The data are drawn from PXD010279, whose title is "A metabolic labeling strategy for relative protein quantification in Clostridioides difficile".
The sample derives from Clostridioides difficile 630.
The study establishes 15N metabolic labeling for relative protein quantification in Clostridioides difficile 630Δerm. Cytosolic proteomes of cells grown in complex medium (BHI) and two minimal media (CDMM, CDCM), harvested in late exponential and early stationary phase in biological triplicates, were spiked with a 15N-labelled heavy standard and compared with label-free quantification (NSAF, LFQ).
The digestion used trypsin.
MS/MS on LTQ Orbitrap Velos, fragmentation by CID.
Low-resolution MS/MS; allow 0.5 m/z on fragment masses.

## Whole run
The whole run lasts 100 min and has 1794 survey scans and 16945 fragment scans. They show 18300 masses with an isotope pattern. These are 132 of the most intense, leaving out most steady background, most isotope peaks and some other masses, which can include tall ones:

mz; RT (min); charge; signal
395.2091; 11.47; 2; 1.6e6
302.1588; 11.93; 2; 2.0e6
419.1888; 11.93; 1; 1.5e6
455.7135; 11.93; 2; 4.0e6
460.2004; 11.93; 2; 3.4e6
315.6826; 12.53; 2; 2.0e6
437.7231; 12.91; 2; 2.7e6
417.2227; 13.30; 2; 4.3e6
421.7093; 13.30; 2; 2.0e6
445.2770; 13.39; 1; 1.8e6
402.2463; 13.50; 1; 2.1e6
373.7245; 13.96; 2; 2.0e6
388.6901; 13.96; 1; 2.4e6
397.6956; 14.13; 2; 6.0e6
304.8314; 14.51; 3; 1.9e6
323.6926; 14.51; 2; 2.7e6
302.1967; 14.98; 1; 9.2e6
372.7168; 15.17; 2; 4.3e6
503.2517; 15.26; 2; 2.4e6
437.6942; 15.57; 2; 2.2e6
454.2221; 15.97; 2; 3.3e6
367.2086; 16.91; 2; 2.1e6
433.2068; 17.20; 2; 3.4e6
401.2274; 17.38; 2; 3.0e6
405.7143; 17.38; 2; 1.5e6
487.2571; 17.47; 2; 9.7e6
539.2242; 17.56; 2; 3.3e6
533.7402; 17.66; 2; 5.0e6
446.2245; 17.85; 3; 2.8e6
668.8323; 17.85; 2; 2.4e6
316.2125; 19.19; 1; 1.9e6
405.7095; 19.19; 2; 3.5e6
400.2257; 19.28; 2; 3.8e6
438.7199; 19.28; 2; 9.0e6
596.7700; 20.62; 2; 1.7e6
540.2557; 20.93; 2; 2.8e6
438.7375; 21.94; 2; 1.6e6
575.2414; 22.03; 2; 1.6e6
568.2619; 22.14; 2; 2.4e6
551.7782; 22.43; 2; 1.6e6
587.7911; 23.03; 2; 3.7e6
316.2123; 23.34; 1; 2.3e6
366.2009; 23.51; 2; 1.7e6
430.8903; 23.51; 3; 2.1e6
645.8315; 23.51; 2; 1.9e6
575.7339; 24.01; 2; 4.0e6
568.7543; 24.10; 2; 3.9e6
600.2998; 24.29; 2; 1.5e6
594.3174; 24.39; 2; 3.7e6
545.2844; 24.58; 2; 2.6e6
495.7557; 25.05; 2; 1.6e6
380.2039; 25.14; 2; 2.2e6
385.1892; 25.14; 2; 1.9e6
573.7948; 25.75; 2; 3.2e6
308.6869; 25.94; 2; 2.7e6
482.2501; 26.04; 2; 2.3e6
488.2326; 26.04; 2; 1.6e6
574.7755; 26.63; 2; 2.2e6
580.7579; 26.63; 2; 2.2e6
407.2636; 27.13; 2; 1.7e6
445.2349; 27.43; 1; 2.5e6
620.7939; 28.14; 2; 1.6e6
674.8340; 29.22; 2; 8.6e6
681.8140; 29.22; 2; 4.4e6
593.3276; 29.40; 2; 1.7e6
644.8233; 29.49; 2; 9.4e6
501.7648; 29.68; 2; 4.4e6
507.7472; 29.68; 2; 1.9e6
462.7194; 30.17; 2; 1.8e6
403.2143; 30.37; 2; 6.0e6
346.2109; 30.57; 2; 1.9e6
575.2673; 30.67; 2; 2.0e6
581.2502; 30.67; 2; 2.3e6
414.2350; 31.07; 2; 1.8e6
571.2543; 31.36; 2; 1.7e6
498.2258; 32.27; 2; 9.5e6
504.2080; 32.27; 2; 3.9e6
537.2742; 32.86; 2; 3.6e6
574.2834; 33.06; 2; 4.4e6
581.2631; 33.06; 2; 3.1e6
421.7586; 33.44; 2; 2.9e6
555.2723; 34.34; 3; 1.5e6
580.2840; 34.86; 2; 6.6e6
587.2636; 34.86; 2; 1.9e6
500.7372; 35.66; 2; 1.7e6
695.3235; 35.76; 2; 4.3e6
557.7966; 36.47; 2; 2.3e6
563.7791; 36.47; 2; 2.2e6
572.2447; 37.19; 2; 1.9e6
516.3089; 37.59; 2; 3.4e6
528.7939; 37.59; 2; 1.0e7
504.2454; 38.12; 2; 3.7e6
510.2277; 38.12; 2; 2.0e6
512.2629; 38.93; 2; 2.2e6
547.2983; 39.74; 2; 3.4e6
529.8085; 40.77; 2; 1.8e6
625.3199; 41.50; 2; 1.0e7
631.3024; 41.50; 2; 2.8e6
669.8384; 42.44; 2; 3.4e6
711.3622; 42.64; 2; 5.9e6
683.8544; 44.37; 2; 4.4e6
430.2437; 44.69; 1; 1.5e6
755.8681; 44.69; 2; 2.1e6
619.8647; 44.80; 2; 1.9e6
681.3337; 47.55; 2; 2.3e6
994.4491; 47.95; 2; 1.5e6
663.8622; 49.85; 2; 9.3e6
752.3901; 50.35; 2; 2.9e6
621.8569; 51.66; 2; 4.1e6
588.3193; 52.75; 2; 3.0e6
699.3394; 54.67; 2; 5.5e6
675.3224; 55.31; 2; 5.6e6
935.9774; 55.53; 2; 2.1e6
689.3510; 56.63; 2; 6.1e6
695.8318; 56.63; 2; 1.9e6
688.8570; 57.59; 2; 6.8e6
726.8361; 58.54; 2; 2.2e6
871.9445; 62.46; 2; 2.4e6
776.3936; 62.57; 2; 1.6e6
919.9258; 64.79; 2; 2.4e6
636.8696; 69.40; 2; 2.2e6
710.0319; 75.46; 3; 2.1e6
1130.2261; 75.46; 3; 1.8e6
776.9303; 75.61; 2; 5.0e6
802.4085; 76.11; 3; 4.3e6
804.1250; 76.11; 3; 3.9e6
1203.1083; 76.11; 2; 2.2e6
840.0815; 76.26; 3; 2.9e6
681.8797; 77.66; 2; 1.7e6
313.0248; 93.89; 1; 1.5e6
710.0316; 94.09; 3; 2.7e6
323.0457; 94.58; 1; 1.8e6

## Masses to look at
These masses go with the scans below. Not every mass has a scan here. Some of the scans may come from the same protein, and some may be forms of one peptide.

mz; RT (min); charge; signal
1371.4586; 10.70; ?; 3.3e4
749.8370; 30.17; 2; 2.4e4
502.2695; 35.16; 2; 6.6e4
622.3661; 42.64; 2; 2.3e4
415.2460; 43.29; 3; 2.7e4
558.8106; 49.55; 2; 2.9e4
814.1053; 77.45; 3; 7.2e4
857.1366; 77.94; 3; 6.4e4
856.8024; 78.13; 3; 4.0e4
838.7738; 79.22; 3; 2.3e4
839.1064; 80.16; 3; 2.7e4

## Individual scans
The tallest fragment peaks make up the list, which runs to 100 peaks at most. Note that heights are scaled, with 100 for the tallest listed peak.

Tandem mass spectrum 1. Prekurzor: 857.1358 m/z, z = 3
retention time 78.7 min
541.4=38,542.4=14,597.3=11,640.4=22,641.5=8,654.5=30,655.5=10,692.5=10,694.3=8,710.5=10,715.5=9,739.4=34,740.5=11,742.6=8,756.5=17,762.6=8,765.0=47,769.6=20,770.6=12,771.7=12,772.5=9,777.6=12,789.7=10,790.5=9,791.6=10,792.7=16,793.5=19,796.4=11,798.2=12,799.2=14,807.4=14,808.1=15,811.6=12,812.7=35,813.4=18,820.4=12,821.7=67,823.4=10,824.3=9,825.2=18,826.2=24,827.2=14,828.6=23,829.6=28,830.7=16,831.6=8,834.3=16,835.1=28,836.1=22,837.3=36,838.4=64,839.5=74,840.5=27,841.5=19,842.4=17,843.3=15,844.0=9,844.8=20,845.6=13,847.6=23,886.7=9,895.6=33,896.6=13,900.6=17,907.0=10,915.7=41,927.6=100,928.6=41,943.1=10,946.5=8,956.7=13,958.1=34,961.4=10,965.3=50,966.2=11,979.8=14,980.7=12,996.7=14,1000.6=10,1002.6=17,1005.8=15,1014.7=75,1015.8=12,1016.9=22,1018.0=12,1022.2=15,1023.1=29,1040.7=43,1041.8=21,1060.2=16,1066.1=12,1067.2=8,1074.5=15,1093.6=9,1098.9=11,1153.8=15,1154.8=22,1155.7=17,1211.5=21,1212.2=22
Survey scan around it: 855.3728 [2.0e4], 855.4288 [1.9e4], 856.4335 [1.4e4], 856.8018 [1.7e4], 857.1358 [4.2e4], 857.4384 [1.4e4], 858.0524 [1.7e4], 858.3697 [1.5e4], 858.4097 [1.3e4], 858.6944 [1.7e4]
Hits:
1) KDSPLVVGVGEGENFIASDIPALLK via the M+1 peak: very strong, 99%
Source protein: Glutamine--fructose-6-phosphate aminotransferase [isomerizing] (glmS, Q18CK9)
Interpreted peaks: 541.4 = y5 | 542.4 = y5 isotope | 640.4 = b6 | 641.5 = b6 isotope | 654.5 = y6 | 655.5 = y6 isotope | 739.4 = b7 | 740.5 = b7 isotope | 765.0 = b15(2+) | 769.6 = y7 | 770.6 = y7 isotope | 821.7 = b16(2+) | 837.3 = y16(2+) | 895.6 = b9 | 896.6 = b9 isotope | 900.6 = b18(2+) | 915.7 = y18(2+) | 927.6 = y9 | 928.6 = y9 isotope | 958.1 = b19(2+) | 965.3 = y19(2+) | 1014.7 = b20(2+) or y20(2+) | 1040.7 = y10 | 1041.8 = y10 isotope

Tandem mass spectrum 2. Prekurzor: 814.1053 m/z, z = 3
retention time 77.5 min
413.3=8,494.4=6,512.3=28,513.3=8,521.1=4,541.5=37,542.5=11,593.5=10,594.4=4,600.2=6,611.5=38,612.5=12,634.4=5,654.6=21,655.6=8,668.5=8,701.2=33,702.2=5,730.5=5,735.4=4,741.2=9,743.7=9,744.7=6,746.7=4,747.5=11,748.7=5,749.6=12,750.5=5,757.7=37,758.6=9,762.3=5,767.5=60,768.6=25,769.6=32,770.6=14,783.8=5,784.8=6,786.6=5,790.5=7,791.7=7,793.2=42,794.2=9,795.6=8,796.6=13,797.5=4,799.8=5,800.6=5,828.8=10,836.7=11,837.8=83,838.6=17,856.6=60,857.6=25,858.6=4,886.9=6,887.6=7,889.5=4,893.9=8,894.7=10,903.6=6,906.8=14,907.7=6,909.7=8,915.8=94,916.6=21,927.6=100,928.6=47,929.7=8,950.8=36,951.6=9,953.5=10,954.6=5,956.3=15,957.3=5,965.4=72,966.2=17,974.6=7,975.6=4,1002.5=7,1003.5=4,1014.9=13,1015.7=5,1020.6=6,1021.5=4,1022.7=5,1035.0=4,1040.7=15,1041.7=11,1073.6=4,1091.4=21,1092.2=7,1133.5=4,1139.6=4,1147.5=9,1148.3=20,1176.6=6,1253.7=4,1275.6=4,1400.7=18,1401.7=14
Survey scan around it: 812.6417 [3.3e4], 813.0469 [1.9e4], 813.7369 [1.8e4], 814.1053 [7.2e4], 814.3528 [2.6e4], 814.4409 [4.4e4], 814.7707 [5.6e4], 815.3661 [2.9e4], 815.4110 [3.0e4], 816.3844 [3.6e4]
Hits:
1) DSPLVVGVGEGENFIASDIPALLK: very strong, 99%
Source protein: Glutamine--fructose-6-phosphate aminotransferase [isomerizing] (glmS, Q18CK9)
Interpreted peaks: 413.3 = b4 | 494.4 = b5-H2O | 512.3 = b5 | 513.3 = b5 isotope | 541.5 = y5 | 542.5 = y5 isotope | 593.5 = b6-H2O | 611.5 = b6 | 612.5 = b6 isotope | 654.6 = y6 | 655.6 = y6 isotope | 668.5 = b7 | 701.2 = b14(2+) | 749.6 = b8-H2O | 750.5 = b8-H2O isotope | 757.7 = b15(2+) | 767.5 = b8 | 768.6 = b8 isotope | 769.6 = y7 | 770.6 = y7 isotope | 793.2 = b16(2+) | 796.6 = a9 | 836.7 = b17(2+) | 837.8 = y16(2+) | 856.6 = y8 | 857.6 = y8 isotope | 893.9 = b18(2+) | 909.7 = y9-H2O | 915.8 = y18(2+) | 927.6 = y9 | 928.6 = y9 isotope | 950.8 = b19(2+) | 953.5 = b10 | 954.6 = b10 isotope | 956.3 = y19-H2O(2+) | 965.4 = y19(2+) | 1014.9 = y20(2+) | 1022.7 = y10-H2O | 1040.7 = y10 | 1041.7 = y10 isotope | 1091.4 = b22(2+) | 1139.6 = b12 | 1147.5 = b23(2+) | 1253.7 = b13 | 1400.7 = b14 | 1401.7 = b14 isotope

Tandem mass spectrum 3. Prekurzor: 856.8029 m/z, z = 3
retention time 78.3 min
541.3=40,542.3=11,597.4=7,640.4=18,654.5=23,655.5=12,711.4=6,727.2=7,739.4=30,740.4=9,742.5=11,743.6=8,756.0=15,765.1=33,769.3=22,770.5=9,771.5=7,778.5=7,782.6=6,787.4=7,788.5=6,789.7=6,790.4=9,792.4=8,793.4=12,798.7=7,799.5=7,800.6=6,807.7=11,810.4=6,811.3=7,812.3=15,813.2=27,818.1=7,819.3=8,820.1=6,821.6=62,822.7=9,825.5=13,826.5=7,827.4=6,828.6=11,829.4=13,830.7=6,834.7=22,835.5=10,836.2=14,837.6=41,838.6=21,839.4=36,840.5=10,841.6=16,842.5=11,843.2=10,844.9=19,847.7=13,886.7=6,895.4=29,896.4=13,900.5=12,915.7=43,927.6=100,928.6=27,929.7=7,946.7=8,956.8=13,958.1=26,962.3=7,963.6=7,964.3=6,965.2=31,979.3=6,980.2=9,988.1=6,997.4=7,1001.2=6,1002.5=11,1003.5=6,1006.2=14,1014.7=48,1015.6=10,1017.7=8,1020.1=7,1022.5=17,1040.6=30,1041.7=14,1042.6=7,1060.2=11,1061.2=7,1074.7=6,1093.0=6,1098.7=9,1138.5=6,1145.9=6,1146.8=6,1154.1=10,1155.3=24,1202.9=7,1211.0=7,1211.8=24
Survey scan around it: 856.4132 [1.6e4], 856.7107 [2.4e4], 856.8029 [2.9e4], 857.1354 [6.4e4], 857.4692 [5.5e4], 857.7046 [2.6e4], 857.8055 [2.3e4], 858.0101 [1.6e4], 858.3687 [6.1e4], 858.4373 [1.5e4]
Relative to scan 2, the neutral mass is about 128.09 Da heavier. The peaks in common include that scan's y5, y6, y7, y9, y10, y16(2+), y18(2+) and y19(2+). Moved by the same mass, divided by the ion's charge: scan 2's b5 to 640.4 (b6 here), b6 to 739.4 (b7 here), b8 to 895.4 (b9 here), b14(2+) to 765.1 (b15(2+) here), b15(2+) to 821.6 (b16(2+) here).
Hits:
1) KDSPLVVGVGEGENFIASDIPALLK: very strong, 99%
Source protein: Glutamine--fructose-6-phosphate aminotransferase [isomerizing] (glmS, Q18CK9)
Interpreted peaks: 541.3 = y5 | 542.3 = y5 isotope | 640.4 = b6 | 654.5 = y6 | 655.5 = y6 isotope | 739.4 = b7 | 740.4 = b7 isotope | 765.1 = b15(2+) | 769.3 = y7 | 770.5 = y7 isotope | 821.6 = b16(2+) | 837.6 = y16(2+) | 895.4 = b9 | 896.4 = b9 isotope | 900.5 = b18(2+) | 915.7 = y18(2+) | 927.6 = y9 | 928.6 = y9 isotope | 958.1 = b19(2+) | 965.2 = y19(2+) | 1014.7 = y20(2+) or b20(2+) | 1040.6 = y10 | 1041.7 = y10 isotope | 1098.7 = b22(2+) | 1138.5 = b12 | 1155.3 = b23(2+) | 1211.8 = b24(2+) or y24-H2O(2+)

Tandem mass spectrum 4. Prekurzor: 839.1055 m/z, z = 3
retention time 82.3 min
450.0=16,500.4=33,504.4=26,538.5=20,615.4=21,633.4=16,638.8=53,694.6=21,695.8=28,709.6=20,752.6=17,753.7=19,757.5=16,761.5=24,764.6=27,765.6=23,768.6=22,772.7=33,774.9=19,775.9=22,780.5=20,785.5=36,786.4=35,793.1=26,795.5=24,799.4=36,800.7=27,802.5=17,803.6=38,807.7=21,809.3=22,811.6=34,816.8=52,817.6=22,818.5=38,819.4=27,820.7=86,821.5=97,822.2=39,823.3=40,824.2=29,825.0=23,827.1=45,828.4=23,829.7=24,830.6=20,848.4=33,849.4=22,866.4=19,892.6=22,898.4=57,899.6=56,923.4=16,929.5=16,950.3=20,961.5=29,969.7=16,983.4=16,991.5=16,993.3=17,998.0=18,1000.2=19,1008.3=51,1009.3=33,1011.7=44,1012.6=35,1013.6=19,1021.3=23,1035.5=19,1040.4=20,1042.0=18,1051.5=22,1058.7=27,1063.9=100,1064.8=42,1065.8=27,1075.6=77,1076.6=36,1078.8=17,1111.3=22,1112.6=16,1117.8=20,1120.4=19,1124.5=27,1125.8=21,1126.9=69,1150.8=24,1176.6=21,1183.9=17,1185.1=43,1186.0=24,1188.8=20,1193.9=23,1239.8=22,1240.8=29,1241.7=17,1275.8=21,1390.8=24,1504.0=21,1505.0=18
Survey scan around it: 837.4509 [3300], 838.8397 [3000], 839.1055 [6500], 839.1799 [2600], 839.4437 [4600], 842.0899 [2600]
Hits:
1) RLDDN(+0.98)GNIILDSINISKEDLEK: moderate, 65%
2) RLDDNGNIILDSINISKEDLEK via the M+1 peak: very weak, 15%
3) RLDDNGN(+0.98)IILDSINISKEDLEK: very weak, 15%
Source protein: Glutamine--fructose-6-phosphate aminotransferase [isomerizing] (glmS, Q18CK9)
Interpreted peaks (best match): 500.4 = b4 | 504.4 = y4 | 538.5 = y9(2+) | 633.4 = y5 | 638.8 = y11(2+) | 752.6 = y13(2+) | 761.5 = y6 | 809.3 = y14(2+) | 848.4 = y7 | 849.4 = y7 isotope | 961.5 = y8 | 1058.7 = y9-NH3 | 1063.9 = b19(2+) | 1075.6 = y9 | 1076.6 = y9 isotope | 1125.8 = b10 | 1185.1 = b21(2+) | 1188.8 = y10 | 1240.8 = b11 | 1241.7 = b11 isotope | 1275.8 = y11 | 1390.8 = y12 | 1504.0 = y13 | 1505.0 = y13 isotope

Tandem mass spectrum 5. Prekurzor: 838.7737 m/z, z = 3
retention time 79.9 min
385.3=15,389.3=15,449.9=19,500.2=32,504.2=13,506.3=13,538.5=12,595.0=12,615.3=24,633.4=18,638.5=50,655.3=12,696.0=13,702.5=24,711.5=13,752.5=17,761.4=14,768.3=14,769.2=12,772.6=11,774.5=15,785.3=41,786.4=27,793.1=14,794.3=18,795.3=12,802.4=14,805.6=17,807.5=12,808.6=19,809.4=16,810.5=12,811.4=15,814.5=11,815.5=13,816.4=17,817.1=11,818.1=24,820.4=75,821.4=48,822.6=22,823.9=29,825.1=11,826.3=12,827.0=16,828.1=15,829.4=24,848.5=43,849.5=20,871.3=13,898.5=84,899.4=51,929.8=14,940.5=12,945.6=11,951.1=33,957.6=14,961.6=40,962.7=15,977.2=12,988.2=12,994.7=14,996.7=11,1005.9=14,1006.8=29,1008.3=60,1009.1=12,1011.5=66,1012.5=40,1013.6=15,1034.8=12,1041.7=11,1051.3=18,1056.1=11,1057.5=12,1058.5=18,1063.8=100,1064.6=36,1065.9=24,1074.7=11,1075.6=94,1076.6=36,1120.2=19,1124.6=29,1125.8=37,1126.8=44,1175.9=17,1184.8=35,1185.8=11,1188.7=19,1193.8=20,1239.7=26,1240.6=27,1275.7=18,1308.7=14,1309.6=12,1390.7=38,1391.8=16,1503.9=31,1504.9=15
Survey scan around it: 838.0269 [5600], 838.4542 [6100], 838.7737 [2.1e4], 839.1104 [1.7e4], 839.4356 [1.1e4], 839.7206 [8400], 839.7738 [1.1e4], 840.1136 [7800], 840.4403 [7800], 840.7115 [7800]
Hits:
1) RLDDNGNIILDSINISKEDLEK: very strong, 99%
Source protein: Glutamine--fructose-6-phosphate aminotransferase [isomerizing] (glmS, Q18CK9)
Interpreted peaks: 385.3 = b3 | 389.3 = y3 | 449.9 = b8(2+) | 500.2 = b4 | 504.2 = y4 | 506.3 = b9(2+) | 595.0 = y10(2+) | 615.3 = y5-H2O | 633.4 = y5 | 638.5 = y11(2+) | 696.0 = y12(2+) | 711.5 = b13-H2O(2+) | 752.5 = y13(2+) | 761.4 = y6 | 785.3 = b7 | 848.5 = y7 | 849.5 = y7 isotope | 898.5 = b8 | 899.4 = b8 isotope | 951.1 = y17(2+) | 961.6 = y8 | 962.7 = y8 isotope | 1008.3 = y18(2+) | 1011.5 = b9 | 1012.5 = b9 isotope | 1058.5 = y9-NH3 | 1063.8 = b19(2+) | 1075.6 = y9 | 1076.6 = y9 isotope | 1120.2 = b20(2+) | 1124.6 = b10 | 1184.8 = b21(2+) | 1188.7 = y10 | 1239.7 = b11 | 1275.7 = y11 | 1308.7 = b12-H2O | 1309.6 = b12-H2O isotope | 1390.7 = y12 | 1391.8 = y12 isotope | 1503.9 = y13 | 1504.9 = y13 isotope

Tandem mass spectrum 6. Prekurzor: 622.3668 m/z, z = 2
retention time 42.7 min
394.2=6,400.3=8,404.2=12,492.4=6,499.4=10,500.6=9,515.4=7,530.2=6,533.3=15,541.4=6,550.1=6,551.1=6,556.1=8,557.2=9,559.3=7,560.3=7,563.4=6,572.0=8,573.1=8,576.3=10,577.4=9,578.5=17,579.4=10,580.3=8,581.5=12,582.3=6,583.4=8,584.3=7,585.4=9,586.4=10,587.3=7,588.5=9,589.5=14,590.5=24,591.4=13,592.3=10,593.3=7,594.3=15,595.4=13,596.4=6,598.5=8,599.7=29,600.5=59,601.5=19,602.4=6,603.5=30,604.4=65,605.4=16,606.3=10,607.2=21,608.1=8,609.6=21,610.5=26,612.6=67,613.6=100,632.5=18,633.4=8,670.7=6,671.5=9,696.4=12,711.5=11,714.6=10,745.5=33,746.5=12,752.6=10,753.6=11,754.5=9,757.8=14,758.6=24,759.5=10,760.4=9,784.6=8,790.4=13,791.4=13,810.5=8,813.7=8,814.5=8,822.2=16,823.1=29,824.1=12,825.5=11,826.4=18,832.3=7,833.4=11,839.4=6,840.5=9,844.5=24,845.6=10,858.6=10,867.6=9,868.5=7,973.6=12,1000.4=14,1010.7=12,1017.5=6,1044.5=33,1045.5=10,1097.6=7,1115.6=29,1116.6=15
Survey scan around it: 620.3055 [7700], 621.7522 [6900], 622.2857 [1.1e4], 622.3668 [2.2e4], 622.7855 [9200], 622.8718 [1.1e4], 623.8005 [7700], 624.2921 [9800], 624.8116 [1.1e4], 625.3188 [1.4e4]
Hits:
1) KAAEVIVEGLSK: very strong, 99%
Source protein: Glutamine--fructose-6-phosphate aminotransferase [isomerizing] (glmS, Q18CK9)
Interpreted peaks: 400.3 = b4 | 404.2 = y4 | 499.4 = b5 | 515.4 = y5-H2O | 533.3 = y5 | 594.3 = b6-H2O | 613.6 = prec-H2O(2+) | 632.5 = y6 | 633.4 = y6 isotope | 711.5 = b7 | 745.5 = y7 | 746.5 = y7 isotope | 840.5 = b8 | 844.5 = y8 | 845.6 = y8 isotope | 973.6 = y9 | 1010.7 = b10 | 1044.5 = y10 | 1045.5 = y10 isotope | 1115.6 = y11 | 1116.6 = y11 isotope

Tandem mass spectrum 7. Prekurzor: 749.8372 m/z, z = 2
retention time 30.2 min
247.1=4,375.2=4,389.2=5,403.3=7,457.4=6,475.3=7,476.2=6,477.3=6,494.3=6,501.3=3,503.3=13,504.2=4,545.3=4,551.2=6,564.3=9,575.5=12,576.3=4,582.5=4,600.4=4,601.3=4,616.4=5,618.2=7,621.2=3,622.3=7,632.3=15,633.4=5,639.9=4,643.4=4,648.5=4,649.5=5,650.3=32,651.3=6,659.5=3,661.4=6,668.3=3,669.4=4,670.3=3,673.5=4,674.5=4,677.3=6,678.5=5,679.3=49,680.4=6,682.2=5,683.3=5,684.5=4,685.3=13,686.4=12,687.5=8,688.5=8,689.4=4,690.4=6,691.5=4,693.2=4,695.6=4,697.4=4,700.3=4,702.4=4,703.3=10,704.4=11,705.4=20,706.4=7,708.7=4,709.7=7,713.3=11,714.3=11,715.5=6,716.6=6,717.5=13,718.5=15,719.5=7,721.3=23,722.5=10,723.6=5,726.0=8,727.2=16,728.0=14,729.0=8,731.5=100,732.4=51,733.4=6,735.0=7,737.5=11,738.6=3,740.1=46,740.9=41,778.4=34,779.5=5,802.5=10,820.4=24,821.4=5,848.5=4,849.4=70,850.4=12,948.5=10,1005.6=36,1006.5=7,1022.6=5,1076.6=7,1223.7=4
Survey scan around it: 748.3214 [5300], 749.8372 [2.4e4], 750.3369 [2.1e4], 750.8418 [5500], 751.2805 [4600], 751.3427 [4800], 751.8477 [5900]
Hits:
1) GYDSAGVAVN(+0.98)SSNEK: very strong, 98%
Source protein: Glutamine--fructose-6-phosphate aminotransferase [isomerizing] (glmS, Q18CK9)
Interpreted peaks: 477.3 = y4 | 503.3 = y10(2+) | 551.2 = b6 | 564.3 = y5 | 622.3 = a7 | 632.3 = b7-H2O | 633.4 = b7-H2O isotope | 650.3 = b7 | 651.3 = b7 isotope | 661.4 = y6-H2O | 679.3 = y6 | 680.4 = y6 isotope | 703.3 = b8-H2O | 721.3 = b8 | 722.5 = b8 isotope | 778.4 = y7 | 779.5 = y7 isotope | 802.5 = b9-H2O | 820.4 = b9 | 821.4 = b9 isotope | 849.4 = y8 | 850.4 = y8 isotope | 948.5 = y9 | 1005.6 = y10 | 1006.5 = y10 isotope | 1022.6 = b11 | 1076.6 = y11 | 1223.7 = b13

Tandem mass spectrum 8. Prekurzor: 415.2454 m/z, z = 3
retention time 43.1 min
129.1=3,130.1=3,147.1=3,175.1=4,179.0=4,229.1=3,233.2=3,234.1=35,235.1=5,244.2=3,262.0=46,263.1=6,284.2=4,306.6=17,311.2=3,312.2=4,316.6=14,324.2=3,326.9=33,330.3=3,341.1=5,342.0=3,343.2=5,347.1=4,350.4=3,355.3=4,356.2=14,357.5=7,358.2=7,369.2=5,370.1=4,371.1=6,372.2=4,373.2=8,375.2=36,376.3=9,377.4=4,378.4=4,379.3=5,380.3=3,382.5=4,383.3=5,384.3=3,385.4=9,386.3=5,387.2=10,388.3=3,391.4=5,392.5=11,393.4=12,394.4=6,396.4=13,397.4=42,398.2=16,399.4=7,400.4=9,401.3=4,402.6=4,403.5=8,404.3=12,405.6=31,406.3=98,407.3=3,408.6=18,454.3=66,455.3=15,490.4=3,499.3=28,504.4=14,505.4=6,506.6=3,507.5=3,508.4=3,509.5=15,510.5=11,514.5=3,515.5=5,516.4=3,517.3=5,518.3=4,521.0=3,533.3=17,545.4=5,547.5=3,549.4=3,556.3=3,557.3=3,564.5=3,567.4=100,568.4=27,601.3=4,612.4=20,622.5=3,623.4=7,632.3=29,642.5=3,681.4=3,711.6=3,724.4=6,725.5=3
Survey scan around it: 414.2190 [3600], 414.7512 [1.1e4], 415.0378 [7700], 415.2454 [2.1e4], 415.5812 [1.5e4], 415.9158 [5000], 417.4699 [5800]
Same neutral mass as scan 6, in a different charge state and at about the same time. Recurring here: scan 6's b5, y4, y5 and y6.
Hits:
1) KAAEVIVEGLSK: very strong, 99%
Source protein: Glutamine--fructose-6-phosphate aminotransferase [isomerizing] (glmS, Q18CK9)
Interpreted peaks: 147.1 = y1 | 234.1 = y2 | 306.6 = b6(2+) | 316.6 = y6(2+) | 356.2 = b7(2+) | 387.2 = y4-NH3 | 388.3 = y4-NH3 isotope | 404.3 = y4 | 499.3 = b5 | 533.3 = y5 | 612.4 = b6 | 632.3 = y6

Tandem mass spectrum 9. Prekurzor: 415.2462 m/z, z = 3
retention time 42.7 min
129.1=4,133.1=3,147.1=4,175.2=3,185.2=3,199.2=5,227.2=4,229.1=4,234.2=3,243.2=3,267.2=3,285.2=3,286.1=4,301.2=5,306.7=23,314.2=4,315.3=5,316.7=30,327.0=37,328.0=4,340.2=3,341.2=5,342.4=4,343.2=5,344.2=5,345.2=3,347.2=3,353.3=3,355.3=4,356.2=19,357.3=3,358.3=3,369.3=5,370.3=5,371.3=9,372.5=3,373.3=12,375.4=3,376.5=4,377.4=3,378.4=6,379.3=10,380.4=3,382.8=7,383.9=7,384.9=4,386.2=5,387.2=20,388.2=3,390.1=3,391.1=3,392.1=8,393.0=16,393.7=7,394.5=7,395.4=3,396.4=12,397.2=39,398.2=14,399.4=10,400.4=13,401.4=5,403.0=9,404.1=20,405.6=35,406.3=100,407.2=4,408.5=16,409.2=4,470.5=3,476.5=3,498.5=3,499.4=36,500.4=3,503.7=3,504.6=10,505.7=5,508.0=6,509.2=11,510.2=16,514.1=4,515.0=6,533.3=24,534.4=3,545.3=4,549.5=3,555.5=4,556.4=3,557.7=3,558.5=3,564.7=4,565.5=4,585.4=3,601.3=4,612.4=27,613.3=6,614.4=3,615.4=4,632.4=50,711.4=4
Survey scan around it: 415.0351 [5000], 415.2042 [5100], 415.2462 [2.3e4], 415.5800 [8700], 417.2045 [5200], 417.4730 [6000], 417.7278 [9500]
The same neutral mass as scan 6, in a different charge state and at about the same time. Recurring here: that scan's b4, b5, b7, y5 and y6.
Hits:
1) KAAEVIVEGLSK: very strong, 99%
Source protein: Glutamine--fructose-6-phosphate aminotransferase [isomerizing] (glmS, Q18CK9)
Interpreted peaks: 147.1 = y1 | 234.2 = y2 | 306.7 = b6(2+) | 316.7 = y6(2+) | 356.2 = b7(2+) | 373.3 = y7(2+) | 387.2 = y4-NH3 | 388.2 = y4-NH3 isotope | 400.4 = b4 | 401.4 = b4 isotope | 499.4 = b5 | 500.4 = b5 isotope | 533.3 = y5 | 534.4 = y5 isotope | 612.4 = b6 | 613.3 = b6 isotope | 632.4 = y6 | 711.4 = b7

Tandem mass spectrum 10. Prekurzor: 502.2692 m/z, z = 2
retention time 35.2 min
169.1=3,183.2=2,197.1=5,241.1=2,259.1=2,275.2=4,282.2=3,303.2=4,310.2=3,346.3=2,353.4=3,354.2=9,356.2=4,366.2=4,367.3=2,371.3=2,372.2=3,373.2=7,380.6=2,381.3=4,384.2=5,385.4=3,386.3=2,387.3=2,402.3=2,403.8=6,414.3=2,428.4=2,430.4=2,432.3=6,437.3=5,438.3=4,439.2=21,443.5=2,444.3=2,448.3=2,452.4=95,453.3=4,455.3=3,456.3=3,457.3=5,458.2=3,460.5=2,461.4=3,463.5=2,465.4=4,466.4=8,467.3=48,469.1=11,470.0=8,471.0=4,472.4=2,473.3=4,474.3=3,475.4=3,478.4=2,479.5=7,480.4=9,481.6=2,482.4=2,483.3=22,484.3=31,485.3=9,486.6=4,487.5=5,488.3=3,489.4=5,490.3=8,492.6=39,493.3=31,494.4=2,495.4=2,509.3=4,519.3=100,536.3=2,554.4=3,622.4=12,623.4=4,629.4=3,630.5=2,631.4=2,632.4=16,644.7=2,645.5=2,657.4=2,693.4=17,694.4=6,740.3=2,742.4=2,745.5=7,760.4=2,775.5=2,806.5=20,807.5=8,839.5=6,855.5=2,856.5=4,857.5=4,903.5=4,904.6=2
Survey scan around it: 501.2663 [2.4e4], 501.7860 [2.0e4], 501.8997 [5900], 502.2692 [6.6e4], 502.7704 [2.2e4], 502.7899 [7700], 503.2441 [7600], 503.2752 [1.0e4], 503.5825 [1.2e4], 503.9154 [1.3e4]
Hits:
1) EELISEGVK: very strong, 99%
Source protein: Glutamine--fructose-6-phosphate aminotransferase [isomerizing] (glmS, Q18CK9)
Interpreted peaks: 303.2 = y3 | 354.2 = b3-H2O | 372.2 = b3 | 414.3 = y4-H2O | 432.3 = y4 | 467.3 = b4-H2O | 519.3 = y5 | 554.4 = b5-H2O | 632.4 = y6 | 745.5 = y7 | 839.5 = b8-H2O | 856.5 = y8-H2O

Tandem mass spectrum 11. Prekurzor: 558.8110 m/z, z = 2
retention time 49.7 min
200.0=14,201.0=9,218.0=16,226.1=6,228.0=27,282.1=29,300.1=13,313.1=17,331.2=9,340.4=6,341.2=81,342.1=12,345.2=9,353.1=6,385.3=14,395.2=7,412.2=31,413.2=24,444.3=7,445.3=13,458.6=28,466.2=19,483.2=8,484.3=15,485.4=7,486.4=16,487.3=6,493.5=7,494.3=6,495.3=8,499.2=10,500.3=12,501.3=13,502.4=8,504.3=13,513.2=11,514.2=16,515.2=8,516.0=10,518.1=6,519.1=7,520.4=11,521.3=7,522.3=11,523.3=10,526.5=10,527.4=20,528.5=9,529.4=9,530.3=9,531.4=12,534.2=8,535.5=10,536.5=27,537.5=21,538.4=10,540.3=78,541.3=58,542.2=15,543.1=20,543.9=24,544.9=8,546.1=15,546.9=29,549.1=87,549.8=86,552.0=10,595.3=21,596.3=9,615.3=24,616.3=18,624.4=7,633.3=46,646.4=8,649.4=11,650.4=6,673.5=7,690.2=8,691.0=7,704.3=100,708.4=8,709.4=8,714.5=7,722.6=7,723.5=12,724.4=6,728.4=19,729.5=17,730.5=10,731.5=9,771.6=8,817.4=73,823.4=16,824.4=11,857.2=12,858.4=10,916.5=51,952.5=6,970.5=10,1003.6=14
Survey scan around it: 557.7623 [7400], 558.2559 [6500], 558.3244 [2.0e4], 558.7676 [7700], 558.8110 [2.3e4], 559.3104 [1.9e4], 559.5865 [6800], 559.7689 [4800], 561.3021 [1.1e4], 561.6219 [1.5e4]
Hits:
1) LSVLAEDLEK: very strong, 99%
Source protein: Glutamine--fructose-6-phosphate aminotransferase [isomerizing] (glmS, Q18CK9)
Interpreted peaks: 282.1 = b3-H2O | 300.1 = b3 | 385.3 = a4 | 395.2 = b4-H2O | 484.3 = b5 | 504.3 = y4 | 549.8 = prec-H2O(2+) | 595.3 = b6-H2O | 596.3 = b6-H2O isotope | 633.3 = y5 | 704.3 = y6 | 728.4 = b7 | 817.4 = y7 | 823.4 = b8-H2O | 824.4 = b8-H2O isotope | 916.5 = y8 | 952.5 = b9-H2O | 970.5 = b9 | 1003.6 = y9

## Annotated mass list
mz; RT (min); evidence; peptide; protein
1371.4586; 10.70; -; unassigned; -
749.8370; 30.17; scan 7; GYDSAGVAVN(+0.98)SSNEK; glmS
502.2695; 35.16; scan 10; EELISEGVK; glmS
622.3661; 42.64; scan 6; KAAEVIVEGLSK; glmS
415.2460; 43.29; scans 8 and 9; KAAEVIVEGLSK; glmS
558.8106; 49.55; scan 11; LSVLAEDLEK; glmS
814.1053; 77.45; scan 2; DSPLVVGVGEGENFIASDIPALLK; glmS
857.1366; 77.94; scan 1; KDSPLVVGVGEGENFIASDIPALLK via the M+1 peak; glmS
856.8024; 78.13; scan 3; KDSPLVVGVGEGENFIASDIPALLK; glmS
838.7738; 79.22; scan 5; RLDDNGNIILDSINISKEDLEK; glmS
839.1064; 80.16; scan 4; RLDDN(+0.98)GNIILDSINISKEDLEK (modification uncertain); glmS

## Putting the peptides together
- Scans 1, 2, 3, 4, 5, 6, 7, 8, 9, 10 and 11: 7 peptides of Glutamine--fructose-6-phosphate aminotransferase [isomerizing] (glmS, Q18CK9). These scans cover residues 12-23, 28-42, 53-62, 113-121, 176-200 and 272-293 of its 610 residues.